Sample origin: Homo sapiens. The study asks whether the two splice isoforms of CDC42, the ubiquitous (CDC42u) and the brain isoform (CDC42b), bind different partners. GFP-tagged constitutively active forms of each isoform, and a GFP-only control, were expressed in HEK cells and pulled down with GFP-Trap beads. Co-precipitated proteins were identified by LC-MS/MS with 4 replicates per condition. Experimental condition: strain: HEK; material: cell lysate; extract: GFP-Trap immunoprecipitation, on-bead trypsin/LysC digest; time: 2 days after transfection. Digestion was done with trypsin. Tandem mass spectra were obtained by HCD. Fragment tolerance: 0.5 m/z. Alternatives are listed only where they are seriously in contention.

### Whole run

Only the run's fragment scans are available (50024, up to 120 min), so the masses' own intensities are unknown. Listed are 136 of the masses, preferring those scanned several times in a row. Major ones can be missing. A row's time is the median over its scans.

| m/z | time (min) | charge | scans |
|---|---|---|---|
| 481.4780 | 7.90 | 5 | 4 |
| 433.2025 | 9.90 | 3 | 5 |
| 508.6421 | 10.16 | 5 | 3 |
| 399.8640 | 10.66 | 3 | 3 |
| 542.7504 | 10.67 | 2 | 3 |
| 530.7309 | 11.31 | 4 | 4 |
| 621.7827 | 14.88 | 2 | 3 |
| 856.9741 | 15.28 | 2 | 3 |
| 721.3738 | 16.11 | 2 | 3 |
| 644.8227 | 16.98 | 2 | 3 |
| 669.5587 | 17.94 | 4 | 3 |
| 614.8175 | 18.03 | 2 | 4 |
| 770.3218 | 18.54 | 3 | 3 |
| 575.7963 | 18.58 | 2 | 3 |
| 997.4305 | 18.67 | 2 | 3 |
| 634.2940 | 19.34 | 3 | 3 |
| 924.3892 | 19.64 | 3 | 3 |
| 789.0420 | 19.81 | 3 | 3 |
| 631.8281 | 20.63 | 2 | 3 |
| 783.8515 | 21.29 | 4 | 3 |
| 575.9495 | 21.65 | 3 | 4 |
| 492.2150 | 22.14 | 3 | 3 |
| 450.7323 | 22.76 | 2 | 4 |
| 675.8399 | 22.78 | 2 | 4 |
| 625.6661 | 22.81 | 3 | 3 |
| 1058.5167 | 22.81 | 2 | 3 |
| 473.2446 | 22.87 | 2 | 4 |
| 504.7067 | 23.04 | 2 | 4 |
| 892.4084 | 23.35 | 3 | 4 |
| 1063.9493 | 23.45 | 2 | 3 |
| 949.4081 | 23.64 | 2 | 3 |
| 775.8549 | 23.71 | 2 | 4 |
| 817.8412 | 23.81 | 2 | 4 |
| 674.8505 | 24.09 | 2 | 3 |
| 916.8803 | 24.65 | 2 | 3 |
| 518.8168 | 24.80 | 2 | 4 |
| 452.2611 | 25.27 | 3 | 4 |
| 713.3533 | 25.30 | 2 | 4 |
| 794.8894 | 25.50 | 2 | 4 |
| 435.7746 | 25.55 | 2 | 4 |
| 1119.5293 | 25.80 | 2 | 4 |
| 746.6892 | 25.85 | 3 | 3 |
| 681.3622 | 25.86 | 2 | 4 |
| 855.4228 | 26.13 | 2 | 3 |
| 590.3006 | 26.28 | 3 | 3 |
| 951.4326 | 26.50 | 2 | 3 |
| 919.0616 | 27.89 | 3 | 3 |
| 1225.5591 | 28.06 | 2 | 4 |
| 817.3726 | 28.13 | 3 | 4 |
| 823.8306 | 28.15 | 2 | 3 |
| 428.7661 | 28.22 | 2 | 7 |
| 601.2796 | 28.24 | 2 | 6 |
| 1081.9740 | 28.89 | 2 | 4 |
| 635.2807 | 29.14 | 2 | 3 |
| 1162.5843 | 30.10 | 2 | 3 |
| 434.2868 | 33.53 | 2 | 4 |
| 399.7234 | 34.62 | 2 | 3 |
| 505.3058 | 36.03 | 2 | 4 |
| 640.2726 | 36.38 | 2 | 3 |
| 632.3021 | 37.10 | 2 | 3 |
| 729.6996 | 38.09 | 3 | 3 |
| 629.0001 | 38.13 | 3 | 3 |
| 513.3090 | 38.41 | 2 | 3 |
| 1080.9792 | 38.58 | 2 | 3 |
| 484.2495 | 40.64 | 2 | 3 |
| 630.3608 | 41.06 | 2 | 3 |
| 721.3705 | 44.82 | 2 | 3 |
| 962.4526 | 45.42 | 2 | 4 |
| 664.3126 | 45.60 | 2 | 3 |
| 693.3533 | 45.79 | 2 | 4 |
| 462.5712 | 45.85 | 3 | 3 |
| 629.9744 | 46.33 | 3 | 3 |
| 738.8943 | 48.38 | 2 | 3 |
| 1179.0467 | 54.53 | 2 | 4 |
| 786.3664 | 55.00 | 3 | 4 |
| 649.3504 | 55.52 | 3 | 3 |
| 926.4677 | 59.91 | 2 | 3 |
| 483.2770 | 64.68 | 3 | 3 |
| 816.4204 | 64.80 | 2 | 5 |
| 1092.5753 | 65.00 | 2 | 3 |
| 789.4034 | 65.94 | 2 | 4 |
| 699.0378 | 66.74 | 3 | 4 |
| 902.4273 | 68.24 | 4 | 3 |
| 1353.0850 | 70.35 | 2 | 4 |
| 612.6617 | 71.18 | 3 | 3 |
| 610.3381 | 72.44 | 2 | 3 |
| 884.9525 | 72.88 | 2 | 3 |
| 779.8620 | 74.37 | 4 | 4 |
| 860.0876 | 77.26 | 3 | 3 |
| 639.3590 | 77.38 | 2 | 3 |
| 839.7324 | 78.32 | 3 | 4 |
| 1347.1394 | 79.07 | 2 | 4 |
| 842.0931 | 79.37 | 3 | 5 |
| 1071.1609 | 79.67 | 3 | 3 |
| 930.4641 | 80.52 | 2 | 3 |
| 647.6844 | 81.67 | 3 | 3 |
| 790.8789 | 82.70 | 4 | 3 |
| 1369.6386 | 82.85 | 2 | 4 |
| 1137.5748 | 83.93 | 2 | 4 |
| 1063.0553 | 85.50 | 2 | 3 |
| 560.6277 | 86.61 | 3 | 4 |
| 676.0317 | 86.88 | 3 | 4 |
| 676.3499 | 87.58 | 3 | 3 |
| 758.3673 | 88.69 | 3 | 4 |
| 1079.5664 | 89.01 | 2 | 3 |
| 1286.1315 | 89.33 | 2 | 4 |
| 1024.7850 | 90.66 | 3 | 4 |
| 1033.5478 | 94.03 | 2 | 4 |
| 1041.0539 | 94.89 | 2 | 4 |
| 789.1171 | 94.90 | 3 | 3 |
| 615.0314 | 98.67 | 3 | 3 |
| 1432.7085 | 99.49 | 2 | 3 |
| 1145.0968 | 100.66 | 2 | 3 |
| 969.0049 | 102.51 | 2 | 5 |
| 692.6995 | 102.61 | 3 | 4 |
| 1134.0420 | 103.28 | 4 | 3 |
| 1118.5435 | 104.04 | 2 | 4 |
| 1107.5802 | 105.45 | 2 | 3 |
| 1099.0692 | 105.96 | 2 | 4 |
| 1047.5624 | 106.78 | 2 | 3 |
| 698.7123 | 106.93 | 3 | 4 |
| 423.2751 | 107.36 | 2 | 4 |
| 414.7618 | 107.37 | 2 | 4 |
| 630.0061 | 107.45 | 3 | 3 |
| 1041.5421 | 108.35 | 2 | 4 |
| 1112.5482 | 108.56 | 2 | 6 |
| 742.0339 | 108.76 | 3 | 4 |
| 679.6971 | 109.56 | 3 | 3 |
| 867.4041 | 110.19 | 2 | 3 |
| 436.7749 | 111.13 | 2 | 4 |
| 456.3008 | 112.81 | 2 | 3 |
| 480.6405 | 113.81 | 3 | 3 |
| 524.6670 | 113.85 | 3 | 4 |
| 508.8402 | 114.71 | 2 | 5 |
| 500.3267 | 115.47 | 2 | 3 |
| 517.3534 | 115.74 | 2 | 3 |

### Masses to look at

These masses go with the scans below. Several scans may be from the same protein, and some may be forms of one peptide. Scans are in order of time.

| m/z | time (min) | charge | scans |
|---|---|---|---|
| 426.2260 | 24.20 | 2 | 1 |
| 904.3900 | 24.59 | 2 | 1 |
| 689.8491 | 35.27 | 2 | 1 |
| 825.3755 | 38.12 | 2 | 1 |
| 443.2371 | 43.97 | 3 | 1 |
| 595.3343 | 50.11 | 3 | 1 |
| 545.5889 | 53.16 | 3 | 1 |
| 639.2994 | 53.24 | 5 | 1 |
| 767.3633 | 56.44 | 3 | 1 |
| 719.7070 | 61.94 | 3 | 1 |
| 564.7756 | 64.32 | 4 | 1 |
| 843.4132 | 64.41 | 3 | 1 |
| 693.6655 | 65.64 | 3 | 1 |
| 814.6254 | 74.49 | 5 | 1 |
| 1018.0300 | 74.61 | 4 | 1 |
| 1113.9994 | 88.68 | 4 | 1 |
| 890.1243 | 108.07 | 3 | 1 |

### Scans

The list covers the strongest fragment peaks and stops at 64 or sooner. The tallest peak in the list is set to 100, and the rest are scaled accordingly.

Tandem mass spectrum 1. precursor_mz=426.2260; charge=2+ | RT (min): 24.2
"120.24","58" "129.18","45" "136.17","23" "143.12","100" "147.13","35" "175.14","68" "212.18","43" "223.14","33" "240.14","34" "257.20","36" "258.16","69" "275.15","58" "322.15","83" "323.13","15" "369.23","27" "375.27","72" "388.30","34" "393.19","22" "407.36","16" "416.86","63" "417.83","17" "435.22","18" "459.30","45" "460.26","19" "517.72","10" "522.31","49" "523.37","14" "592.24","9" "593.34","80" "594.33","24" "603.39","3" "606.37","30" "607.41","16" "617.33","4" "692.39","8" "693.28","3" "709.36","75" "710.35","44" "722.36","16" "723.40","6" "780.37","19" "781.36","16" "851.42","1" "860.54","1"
Peak annotations:
y1 +K 147.13
y2 +Q 275.15
y3 +I 388.30
y4 +A 459.30
y5 +F 606.37
y6 +C 709.36
y7 +A 780.37
b2 +AA 143.12
b4 +CF 393.19
y1-18 129.18
y2-18 257.20
y6-17 692.39
Imm-F 120.24
y4 13C 460.26
y5 13C 607.41
y6-17 13C 693.28
y6 13C 710.35
Candidate peptides:
1. AACFAIQK (fairly confident, 90%)

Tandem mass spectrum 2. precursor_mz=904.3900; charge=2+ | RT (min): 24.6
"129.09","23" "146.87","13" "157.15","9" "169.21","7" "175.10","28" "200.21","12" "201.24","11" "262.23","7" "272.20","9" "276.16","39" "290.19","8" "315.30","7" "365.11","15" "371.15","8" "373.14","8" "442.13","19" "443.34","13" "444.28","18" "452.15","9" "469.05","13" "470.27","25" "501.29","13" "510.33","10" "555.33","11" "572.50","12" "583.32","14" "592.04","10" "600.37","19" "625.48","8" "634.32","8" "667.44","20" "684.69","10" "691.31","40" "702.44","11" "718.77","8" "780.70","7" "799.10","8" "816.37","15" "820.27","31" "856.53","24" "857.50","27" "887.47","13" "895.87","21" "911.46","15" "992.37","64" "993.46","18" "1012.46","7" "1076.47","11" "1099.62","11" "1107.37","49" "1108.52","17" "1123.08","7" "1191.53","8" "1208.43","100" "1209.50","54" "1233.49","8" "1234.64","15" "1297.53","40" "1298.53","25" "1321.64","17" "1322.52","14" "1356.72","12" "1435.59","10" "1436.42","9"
Peak annotations:
y1 +R 175.10
y2 +S 262.23
y3 +C 365.11
y6 +PTQ 691.31
y7 +E 820.27
y9 +GD 992.37
y10 +N[+0.9840] 1107.37
y11 +T 1208.43
y12 +L 1321.64
y13 +N 1435.59
y13^2 718.77
b2 +VG 157.15
b4 +ES 373.14
b6 +NL 600.37
b8 +TN[+0.9840] 816.37
b5-17 470.27
b6-17 583.32
b13-18 1297.53
a2 129.09
y9 13C 993.46
y10 13C 1108.52
y11 13C 1209.50
y12 13C 1322.52
y13 13C 1436.42
Candidate peptides:
1. VGESNLTN[+0.9840]GDEPTQCSR (fairly confident, 90%)

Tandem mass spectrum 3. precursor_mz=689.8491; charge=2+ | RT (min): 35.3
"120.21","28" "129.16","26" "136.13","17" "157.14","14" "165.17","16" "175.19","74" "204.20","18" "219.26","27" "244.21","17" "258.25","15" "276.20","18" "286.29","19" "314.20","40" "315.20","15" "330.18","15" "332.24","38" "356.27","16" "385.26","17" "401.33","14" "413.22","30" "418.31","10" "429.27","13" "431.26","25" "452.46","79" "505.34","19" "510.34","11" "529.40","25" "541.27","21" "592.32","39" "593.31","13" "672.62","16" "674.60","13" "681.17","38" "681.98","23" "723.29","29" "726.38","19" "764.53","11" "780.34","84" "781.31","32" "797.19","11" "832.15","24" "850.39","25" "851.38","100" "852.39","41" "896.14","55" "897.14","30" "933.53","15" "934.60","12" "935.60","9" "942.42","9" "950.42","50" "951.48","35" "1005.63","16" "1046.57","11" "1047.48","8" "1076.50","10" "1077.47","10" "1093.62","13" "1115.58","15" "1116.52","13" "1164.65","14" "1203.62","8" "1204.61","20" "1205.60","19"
Peak annotations: no assignments
Candidate peptides: no peptide assigned

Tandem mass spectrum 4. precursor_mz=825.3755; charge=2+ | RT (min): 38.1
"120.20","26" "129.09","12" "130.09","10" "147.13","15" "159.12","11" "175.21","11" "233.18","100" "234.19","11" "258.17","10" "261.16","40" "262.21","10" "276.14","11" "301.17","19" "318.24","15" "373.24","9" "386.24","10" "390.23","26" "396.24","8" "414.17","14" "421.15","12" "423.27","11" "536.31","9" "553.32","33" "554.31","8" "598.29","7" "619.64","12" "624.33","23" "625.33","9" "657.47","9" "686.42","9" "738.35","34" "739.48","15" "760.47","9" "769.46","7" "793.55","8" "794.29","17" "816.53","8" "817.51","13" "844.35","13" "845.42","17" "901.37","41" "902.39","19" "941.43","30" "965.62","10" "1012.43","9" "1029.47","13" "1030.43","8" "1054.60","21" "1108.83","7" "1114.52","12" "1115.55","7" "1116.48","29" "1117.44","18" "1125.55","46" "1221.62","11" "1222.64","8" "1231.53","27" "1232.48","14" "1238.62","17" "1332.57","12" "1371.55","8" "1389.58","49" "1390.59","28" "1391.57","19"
Peak annotations:
y1 +K 147.13
y2 +E 276.14
y3 +N 390.23
y4 +Y 553.32
y5 +A 624.33
y6 +N 738.35
y7 +Y 901.37
y8 +Q 1029.47
y9 +S 1116.48
y10 +D 1231.53
y11 +T 1332.57
y12 +G 1389.58
b2 +IF 261.16
b3 +G 318.24
y1-18 129.09
y2-18 258.17
y3-17 373.24
y4-17 536.31
y8-17 1012.43
y12-18 1371.55
y12-18^2 686.42
b3-17 301.17
a2 233.18
precursor-18^2 816.53
Imm-F 120.20
y4 13C 554.31
y5 13C 625.33
y6 13C 739.48
y7 13C 902.39
y8 13C 1030.43
y9 13C 1117.44
y10 13C 1232.48
y12 13C 1390.59
Candidate peptides:
1. IFGTDSQYNAYNEK (confident, 99%)

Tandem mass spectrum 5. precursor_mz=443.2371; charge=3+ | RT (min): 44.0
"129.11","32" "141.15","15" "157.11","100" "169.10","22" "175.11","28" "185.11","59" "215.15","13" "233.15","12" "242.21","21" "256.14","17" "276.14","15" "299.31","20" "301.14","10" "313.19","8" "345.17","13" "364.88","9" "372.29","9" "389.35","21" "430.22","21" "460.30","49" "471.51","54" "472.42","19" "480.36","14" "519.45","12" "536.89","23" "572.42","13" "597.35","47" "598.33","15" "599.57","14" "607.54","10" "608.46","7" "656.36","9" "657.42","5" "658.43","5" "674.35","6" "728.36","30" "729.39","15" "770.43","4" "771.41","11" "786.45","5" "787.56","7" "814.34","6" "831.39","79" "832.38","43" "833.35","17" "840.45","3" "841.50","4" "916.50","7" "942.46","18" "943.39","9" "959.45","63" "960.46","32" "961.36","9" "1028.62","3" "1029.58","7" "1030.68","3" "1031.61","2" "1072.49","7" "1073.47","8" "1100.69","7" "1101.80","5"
Peak annotations:
y1 +R 175.11
y2 +T 276.14
y3 +L 389.35
y4 +A 460.30
y5 +H 597.35
y5^2 299.31
y6 +M 728.36
y6^2 364.88
y7 +C 831.39
y8 +Q 959.45
y8^2 480.36
y9 +L 1072.49
y9^2 536.89
y10^2 +A 572.42
b2 +IA 185.11
b3 +A 256.14
b6^2 +LQC 301.14
y3-17 372.29
y7-17 814.34
y8-17 942.46
a2 or y1-18 157.11
y5 13C 598.33
y6 13C 729.39
y7 13C 832.38
y8-17 13C 943.39
y8 13C 960.46
Candidate peptides:
1. IAALQCMHALTR (fairly confident, 90%)

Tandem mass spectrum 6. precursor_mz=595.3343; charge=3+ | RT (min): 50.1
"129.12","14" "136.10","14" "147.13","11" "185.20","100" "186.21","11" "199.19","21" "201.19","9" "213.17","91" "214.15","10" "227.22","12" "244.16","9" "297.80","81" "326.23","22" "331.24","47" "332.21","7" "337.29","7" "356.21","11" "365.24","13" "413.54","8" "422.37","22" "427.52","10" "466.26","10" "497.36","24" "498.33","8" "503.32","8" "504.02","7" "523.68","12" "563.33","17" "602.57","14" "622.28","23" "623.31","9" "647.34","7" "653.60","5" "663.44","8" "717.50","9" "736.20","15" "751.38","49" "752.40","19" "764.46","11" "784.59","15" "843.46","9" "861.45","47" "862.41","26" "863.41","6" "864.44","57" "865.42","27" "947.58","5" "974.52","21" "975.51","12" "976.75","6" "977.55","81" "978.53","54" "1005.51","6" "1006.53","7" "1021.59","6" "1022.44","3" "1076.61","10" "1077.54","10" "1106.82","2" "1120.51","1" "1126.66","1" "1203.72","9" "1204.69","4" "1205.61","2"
Peak annotations:
y1 +K 147.13
y4 +PPR 497.36
y7 +GLP 764.46
y10 +PGS 1005.51
y10^2 503.32
y11 +T 1106.82
y12 +P 1203.72
y12^2 602.57
y15^2 +PGI 736.20
y16^2 +P 784.59
y16^3 523.68
b12 1077.54
y1-18 129.12
b6-18 563.33
a8 751.38
y5^2 or y9-18^3 297.80
y4 13C 498.33
y12 13C 1204.69
Candidate peptides:
1. LCPPGIPTPGSGLPPPRK (fairly confident, 90%)

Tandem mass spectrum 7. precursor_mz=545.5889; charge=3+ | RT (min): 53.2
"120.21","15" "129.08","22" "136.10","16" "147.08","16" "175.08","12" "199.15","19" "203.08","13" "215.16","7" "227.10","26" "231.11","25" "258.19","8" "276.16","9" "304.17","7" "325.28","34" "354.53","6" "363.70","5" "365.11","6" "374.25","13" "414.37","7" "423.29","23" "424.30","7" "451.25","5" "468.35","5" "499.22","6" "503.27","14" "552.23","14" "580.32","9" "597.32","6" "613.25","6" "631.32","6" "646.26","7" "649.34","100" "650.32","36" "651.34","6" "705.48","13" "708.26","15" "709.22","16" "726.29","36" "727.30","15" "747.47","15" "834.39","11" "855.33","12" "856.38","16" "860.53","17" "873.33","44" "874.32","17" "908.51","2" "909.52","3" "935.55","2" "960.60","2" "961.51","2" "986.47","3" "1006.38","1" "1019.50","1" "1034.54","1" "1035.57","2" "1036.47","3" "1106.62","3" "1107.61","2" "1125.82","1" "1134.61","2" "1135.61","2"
Peak annotations:
y1 +K 147.08
y2 +E 276.16
y3 +F 423.29
y4 +E 552.23
y5 +P 649.34
y5^2 325.28
y7 +FI 909.52
y12^3 503.27
b3 +QVH 365.11
b4 +C 468.35
b5 +E 597.32
b6 +E 726.29
b6^2 363.70
b7 +F 873.33
b8 +I 986.47
y1-18 129.08
y2-18 258.19
y5-18 631.32
b4-17 451.25
b6-18 708.26
b6-17 709.22
b7-18 855.33
Imm-F 120.21
y3 13C 424.30
y5 13C 650.32
b6 13C 727.30
b7 13C 874.32
Candidate peptides:
1. QVHCEEFIPEFEK (fairly confident, 90%)

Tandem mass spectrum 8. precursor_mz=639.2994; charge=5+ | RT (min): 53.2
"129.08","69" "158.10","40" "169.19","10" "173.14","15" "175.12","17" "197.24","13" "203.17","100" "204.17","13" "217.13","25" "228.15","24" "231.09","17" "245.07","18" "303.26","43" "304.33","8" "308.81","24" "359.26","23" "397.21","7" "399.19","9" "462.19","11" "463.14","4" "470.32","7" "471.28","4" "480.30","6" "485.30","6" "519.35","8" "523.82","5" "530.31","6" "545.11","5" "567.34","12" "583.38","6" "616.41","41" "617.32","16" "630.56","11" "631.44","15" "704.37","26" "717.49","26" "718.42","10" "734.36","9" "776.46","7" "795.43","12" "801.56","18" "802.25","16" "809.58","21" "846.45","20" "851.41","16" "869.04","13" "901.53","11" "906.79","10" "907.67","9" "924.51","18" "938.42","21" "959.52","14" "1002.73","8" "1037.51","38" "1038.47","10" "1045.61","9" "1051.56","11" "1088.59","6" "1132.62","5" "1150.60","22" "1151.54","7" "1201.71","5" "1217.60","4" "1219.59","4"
Peak annotations:
y1 +R 175.12
y2 +K 303.26
y4 +TD 519.35
y5 +P 616.41
y5^2 308.81
y6 +T 717.49
y6^2 359.26
y7 +E 846.45
y8 +L 959.52
y8^2 480.30
y9 +E 1088.59
y10 +M 1219.59
y14^2 809.58
y23^3 869.04
b2 +MV 231.09
y1-17 158.10
a2 203.17
y5 13C 617.32
y6 13C 718.42
Candidate peptides:
1. MVDENCVGFDHTVKPVSDMELETPTDKR (fairly confident, 90%)

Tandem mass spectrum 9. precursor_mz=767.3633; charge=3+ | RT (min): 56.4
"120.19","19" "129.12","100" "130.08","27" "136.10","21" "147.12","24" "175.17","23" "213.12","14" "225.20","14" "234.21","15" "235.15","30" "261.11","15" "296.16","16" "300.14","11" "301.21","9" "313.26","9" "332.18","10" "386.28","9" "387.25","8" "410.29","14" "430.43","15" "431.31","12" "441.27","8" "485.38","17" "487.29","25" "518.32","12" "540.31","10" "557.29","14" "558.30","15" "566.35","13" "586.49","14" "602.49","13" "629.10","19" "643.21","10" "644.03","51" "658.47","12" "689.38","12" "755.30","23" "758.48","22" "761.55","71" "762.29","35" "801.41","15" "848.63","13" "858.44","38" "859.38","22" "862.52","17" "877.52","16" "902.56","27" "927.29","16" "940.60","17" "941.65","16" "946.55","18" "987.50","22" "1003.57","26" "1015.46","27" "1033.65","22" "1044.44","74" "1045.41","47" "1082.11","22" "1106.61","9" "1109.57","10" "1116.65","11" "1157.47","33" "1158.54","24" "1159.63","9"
Peak annotations:
y1 +R 175.17
y4 +CVY 540.31
y7 +GFG 801.41
y8 +G 858.44
y9 +E 987.50
y10 +G 1044.44
y11 +I 1157.47
y12^2 +K 643.21
b3 +GTH 296.16
b4 +N 410.29
b5 +F 557.29
b9 1015.46
b11^2 +KI 629.10
b7-18 755.30
precursor-18^3 761.55
Imm-F 120.19
Imm-Y 136.10
y8 13C 859.38
y10 13C 1045.41
y11 13C 1158.54
Candidate peptides:
1. GTHNFSEELKIGEGGFGCVYR (fairly confident, 90%)

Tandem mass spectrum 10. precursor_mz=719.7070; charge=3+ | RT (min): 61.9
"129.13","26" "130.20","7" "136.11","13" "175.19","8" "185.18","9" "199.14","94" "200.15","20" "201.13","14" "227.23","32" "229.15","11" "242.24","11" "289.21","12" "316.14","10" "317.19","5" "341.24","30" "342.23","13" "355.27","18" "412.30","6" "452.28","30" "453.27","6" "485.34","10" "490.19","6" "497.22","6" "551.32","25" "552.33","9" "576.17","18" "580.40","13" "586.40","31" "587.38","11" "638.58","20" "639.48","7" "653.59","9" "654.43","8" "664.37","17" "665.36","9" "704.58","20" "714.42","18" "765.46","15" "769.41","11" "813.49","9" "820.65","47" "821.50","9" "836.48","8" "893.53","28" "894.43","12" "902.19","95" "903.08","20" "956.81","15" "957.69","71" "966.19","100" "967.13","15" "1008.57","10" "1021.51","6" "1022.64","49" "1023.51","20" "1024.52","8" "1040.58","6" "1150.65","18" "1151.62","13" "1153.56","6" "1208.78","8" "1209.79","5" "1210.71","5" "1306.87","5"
Peak annotations:
y1 +R 175.19
y3 +GG 289.21
y4 +Y 452.28
y5 +V 551.32
y6 +L 664.37
y7 +T 765.46
y8 +A 836.48
y9 +G 893.53
y11 +KE 1150.65
y11^2 576.17
y13 +GV 1306.87
y14^2 +T 704.58
y16^2 +CE 820.65
y17^2 +Y 902.19
y18^2 +Q 966.19
b2 +LL 227.23
b3 +Q 355.27
a2 199.14
y19^2 or y10 1022.64
Imm-Y 136.11
y4 13C 453.27
y5 13C 552.33
y6 13C 665.36
y9 13C 894.43
y11 13C 1151.62
Candidate peptides:
1. LLQYCETGVKEGATLVYGGR (fairly confident, 90%)

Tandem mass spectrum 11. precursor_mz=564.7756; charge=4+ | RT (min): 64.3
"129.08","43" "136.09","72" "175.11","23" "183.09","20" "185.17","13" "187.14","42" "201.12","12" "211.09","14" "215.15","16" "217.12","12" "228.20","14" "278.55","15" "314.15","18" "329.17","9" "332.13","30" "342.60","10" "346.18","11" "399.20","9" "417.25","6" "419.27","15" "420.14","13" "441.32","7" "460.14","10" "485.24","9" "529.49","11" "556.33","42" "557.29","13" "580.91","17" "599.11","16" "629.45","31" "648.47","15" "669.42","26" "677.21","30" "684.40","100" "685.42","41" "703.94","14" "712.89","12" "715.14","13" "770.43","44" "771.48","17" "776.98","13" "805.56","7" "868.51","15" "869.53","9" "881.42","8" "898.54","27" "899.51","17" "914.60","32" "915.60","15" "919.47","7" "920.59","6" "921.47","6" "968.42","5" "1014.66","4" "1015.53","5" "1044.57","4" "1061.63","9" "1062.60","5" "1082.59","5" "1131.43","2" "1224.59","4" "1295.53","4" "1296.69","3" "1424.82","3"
Peak annotations:
y1 +R 175.11
y3 +LM 419.27
y4 +H 556.33
y5 +L 669.42
y6 +T 770.43
y7 +Q 898.54
y8 +Y 1061.63
y9 +Y 1224.59
y10 +A 1295.53
y10^2 648.47
y11 +E 1424.82
y11^2 712.89
y12^2 +K 776.98
y16^3 677.21
y17^3 +N 715.14
b2 +LN 228.20
b15^2 919.47
y7-17 881.42
y8-17 1044.57
y11-18^2 703.94
b2-17 211.09
Imm-Y 136.09
y4 13C 557.29
y6 13C 771.48
y7 13C 899.51
y8 13C 1062.60
y10 13C 1296.69
Candidate peptides:
1. LNSEEMKEAYYQTLHLMR (confident, 99%)

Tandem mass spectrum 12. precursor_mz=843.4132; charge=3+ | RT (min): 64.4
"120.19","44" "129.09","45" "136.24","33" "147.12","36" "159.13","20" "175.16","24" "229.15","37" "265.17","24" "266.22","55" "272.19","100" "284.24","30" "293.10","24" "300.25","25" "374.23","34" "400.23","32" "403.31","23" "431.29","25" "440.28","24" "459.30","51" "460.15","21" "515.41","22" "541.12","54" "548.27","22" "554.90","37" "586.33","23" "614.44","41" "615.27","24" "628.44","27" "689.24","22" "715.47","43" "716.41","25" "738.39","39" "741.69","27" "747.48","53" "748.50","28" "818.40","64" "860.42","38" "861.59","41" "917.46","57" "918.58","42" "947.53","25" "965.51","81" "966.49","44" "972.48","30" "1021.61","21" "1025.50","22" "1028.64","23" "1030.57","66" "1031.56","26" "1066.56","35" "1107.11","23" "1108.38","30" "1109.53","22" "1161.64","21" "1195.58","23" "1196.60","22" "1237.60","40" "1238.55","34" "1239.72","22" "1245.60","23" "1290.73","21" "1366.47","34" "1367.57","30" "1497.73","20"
Peak annotations: no assignments
Candidate peptides: unknown

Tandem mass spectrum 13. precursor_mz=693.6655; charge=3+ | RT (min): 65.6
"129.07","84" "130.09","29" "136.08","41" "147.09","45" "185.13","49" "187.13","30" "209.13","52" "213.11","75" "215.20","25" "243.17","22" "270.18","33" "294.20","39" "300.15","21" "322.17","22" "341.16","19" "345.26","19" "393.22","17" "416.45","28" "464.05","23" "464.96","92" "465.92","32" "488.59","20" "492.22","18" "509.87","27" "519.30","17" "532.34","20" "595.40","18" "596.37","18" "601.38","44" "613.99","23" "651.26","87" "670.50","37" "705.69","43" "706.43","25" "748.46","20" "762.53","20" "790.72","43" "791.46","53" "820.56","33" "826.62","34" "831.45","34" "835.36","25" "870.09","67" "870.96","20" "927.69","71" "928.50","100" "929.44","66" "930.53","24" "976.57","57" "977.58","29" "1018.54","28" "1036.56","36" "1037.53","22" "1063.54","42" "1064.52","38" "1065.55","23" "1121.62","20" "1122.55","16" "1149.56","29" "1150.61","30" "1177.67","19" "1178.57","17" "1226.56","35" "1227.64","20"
Peak annotations:
y1 +K 147.09
y2 +F 294.20
y3 +V 393.22
y5 +VC 595.40
y8 +HED 976.57
y9 +S 1063.54
y9^2 532.34
y10 +Y 1226.56
y10^2 613.99
y11^2 +L 670.50
y12^2 +A 705.69
y13^2 +I 762.53
y14^2 +G 790.72
y15^2 +A 826.62
y16^2 +S 870.09
y17^2 +D 927.69
b2 +AG 129.07
b4 +PD 341.16
y18^3 or b8-18 651.26
Imm-Y 136.08
y8 13C 977.58
y10 13C 1227.64
Candidate peptides:
1. AGPDSAGIALYSHEDVCVFK (fairly confident, 90%)

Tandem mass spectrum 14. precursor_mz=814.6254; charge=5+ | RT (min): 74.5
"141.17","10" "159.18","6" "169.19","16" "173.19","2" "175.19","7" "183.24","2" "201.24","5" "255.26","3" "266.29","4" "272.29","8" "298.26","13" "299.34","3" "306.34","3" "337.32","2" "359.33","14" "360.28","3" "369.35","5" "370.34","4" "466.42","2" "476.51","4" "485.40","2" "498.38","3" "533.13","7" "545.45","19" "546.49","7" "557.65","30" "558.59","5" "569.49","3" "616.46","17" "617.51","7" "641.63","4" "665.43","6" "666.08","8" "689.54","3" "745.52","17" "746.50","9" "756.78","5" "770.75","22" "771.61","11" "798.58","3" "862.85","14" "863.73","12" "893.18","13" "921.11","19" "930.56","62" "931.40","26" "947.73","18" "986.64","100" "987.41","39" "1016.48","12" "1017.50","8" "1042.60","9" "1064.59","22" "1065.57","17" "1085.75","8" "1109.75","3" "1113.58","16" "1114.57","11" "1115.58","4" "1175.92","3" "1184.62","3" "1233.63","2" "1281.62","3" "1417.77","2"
Peak annotations:
y1 +R 175.19
y2 +P 272.29
y3 +S 359.33
y4 +W 545.45
y5 +A 616.46
y6 +E 745.52
y9 +AEA 1016.48
y10 +P 1113.58
y10^2 557.65
y11 +A 1184.62
y12^2 +P 641.63
b5 569.49
b9 1064.59
b9^2 533.13
b12^2 +PPA 665.43
b14^2 +PL 770.75
b16^2 +PS 862.85
b27^3 930.56
y2-17 255.26
y7-18 798.58
b29^3 or y19-18^2 986.64
b31^3 or y31-18^3 1042.60
Imm-W 159.18
y3 13C 360.28
y4 13C 546.49
y5 13C 617.51
y6 13C 746.50
y9 13C 1017.50
b9 13C 1065.57
y10 13C 1114.57
Candidate peptides:
1. ARDIITAWHPPAPLPSPGTTAPRPSSIPAPAEAEAWSPR (confident, 99%)

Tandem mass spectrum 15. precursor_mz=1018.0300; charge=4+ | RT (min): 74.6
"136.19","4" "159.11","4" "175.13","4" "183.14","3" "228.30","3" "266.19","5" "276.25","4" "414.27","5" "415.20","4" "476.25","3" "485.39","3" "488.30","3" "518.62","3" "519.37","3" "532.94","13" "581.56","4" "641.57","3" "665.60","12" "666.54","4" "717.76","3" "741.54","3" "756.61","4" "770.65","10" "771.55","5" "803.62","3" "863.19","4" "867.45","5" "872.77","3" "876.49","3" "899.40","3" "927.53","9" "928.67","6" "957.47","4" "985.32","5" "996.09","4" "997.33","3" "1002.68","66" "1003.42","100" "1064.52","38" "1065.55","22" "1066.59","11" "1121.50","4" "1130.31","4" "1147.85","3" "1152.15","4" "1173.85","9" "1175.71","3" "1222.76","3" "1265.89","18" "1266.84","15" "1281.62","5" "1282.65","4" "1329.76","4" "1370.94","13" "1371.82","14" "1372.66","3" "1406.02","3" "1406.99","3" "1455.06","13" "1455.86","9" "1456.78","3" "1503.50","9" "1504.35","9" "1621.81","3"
Same neutral mass as scan 14, at another charge and at about the same time. Recurring here: that scan's b9, b9^2, b12^2, b14^2 and y1.
Peak annotations:
y1 +R 175.13
y12 1281.62
y23^2 1173.85
y25^2 +PS 1265.89
y27^2 +PL 1370.94
y29^2 +PA 1455.06
y30^2 +P 1503.50
y30^3 1002.68
b2 +AR 228.30
b8 927.53
b9 +H 1064.52
b9^2 532.94
b12 +PPA 1329.76
b12^2 665.60
b14^2 +PL 770.65
Imm-W 159.11
b8 13C 928.67
b9 13C 1065.55
y12 13C 1282.65
Candidate peptides:
1. ARDIITAWHPPAPLPSPGTTAPRPSSIPAPAEAEAWSPR (fairly confident, 90%)

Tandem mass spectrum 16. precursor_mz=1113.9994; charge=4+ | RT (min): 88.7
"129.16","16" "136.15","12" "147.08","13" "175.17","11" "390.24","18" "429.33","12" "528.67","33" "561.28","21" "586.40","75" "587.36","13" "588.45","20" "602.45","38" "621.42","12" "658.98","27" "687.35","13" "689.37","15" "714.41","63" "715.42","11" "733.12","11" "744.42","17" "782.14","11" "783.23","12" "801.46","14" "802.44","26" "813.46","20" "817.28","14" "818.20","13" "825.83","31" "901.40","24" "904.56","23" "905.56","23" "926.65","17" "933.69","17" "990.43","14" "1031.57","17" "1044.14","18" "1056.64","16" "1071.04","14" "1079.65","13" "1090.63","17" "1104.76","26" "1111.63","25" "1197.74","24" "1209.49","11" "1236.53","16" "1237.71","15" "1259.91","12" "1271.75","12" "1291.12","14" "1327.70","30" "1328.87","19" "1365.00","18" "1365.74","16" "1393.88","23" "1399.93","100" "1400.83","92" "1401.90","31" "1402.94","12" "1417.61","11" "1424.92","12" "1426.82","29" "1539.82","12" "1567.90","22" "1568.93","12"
Peak annotations:
y1 +K 147.08
y7 901.40
y19^2 1197.74
y22^2 +STF 1365.00
y26^2 1567.90
y31^3 1259.91
b8 1056.64
b8^2 528.67
b9^2 +F 602.45
b10^2 +I 658.98
b11^2 +G 687.35
b12^2 +N 744.42
b18^2 1079.65
b19^3 +W 782.14
y3 or b3 390.24
b13^2 or y14^2 825.83
Imm-Y 136.15
Candidate peptides:
1. HHDFHHMNFIGNYASTFTWWDRIFGTDSQYNAYNEK via the M+3 peak (fairly confident, 90%)

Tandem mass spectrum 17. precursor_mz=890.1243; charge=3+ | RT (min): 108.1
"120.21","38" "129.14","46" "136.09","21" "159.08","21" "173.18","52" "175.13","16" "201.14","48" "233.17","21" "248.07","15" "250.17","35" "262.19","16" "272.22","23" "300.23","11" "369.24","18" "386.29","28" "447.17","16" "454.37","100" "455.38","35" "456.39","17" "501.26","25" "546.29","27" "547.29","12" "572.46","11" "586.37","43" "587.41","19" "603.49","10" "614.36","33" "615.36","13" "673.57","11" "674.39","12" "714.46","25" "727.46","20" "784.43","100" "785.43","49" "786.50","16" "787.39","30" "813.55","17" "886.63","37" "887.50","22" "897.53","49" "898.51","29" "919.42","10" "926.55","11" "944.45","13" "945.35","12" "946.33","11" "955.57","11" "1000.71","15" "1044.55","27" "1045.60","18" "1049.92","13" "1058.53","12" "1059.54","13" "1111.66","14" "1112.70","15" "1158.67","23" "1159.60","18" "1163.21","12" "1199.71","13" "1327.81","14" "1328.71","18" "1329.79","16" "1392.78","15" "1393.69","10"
Peak annotations:
y1 +R 175.13
y2 +P 272.22
y4 +DN 501.26
y5 +L 614.36
y6 +L 727.46
y7 +G 784.43
y8 +L 897.53
y9 +F 1044.55
y10 +N 1158.67
y12 +SF 1392.78
y16^2 919.42
b2 +TV 201.14
b3 +V 300.23
b9 944.45
b10 +N 1058.53
b11^2 +F 603.49
b16^2 886.63
y3-17 369.24
b9-18 926.55
b13-18^2 673.57
a2 173.18
y3 or a4 386.29
Imm-F 120.21
y5 13C 615.36
y7 13C 785.43
y8 13C 898.51
y9 13C 1045.60
y10 13C 1159.60
y12 13C 1393.69
Candidate peptides:
1. TVVNGKECINFASFNFLGLLDNPR (fairly confident, 90%)

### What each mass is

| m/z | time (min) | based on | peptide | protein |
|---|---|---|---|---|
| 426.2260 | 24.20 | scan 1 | AACFAIQK | SPTLC1 |
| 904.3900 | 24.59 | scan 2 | VGESNLTN[+0.9840]GDEPTQCSR | MMS19 |
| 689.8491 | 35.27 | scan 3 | unknown | - |
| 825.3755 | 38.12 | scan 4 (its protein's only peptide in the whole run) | IFGTDSQYNAYNEK | MSMO1 (rests on one peptide) |
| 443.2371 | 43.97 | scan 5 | IAALQCMHALTR | MMS19 |
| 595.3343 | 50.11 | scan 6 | LCPPGIPTPGSGLPPPRK | CAD |
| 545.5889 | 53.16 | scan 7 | QVHCEEFIPEFEK | TTLL12 |
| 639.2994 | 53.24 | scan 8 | MVDENCVGFDHTVKPVSDMELETPTDKR | CAD |
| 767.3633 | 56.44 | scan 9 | GTHNFSEELKIGEGGFGCVYR | IRAK1 |
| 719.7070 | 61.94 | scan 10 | LLQYCETGVKEGATLVYGGR | ALDH1L2 |
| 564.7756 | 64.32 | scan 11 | LNSEEMKEAYYQTLHLMR | RIOK3 |
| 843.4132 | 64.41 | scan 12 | unknown | - |
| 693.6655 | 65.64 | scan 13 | AGPDSAGIALYSHEDVCVFK | CARM1 |
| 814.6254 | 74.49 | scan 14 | ARDIITAWHPPAPLPSPGTTAPRPSSIPAPAEAEAWSPR | IRAK1 |
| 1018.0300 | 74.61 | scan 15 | ARDIITAWHPPAPLPSPGTTAPRPSSIPAPAEAEAWSPR | IRAK1 |
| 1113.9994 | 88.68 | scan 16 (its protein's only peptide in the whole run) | HHDFHHMNFIGNYASTFTWWDRIFGTDSQYNAYNEK via the M+3 peak | MSMO1 (rests on one peptide) |
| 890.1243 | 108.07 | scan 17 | TVVNGKECINFASFNFLGLLDNPR | SPTLC1 |

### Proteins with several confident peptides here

- Scans 1 and 17: 2 peptides of Serine palmitoyltransferase 1 (SPTLC1, O15269). These scans cover residues 93-116 and 190-197 of its 473 residues.
- Scans 2 and 5: 2 peptides of MMS19 nucleotide excision repair protein homolog (MMS19, Q96T76). These scans cover residues 535-551 and 972-983 of its 1030 residues.
- Scans 4 and 16: 2 peptides of Methylsterol monooxygenase 1 (MSMO1, Q15800). These scans cover residues 249-284 of its 293 residues.
- Scans 6 and 8: 2 peptides of Multifunctional protein CAD (CAD, P27708). These scans cover residues 378-395 and 782-809 of its 2225 residues.
- Scans 9, 14 and 15: 2 peptides of Interleukin-1 receptor-associated kinase 1 (IRAK1, P51617). These scans cover residues 95-133 and 208-228 of its 712 residues.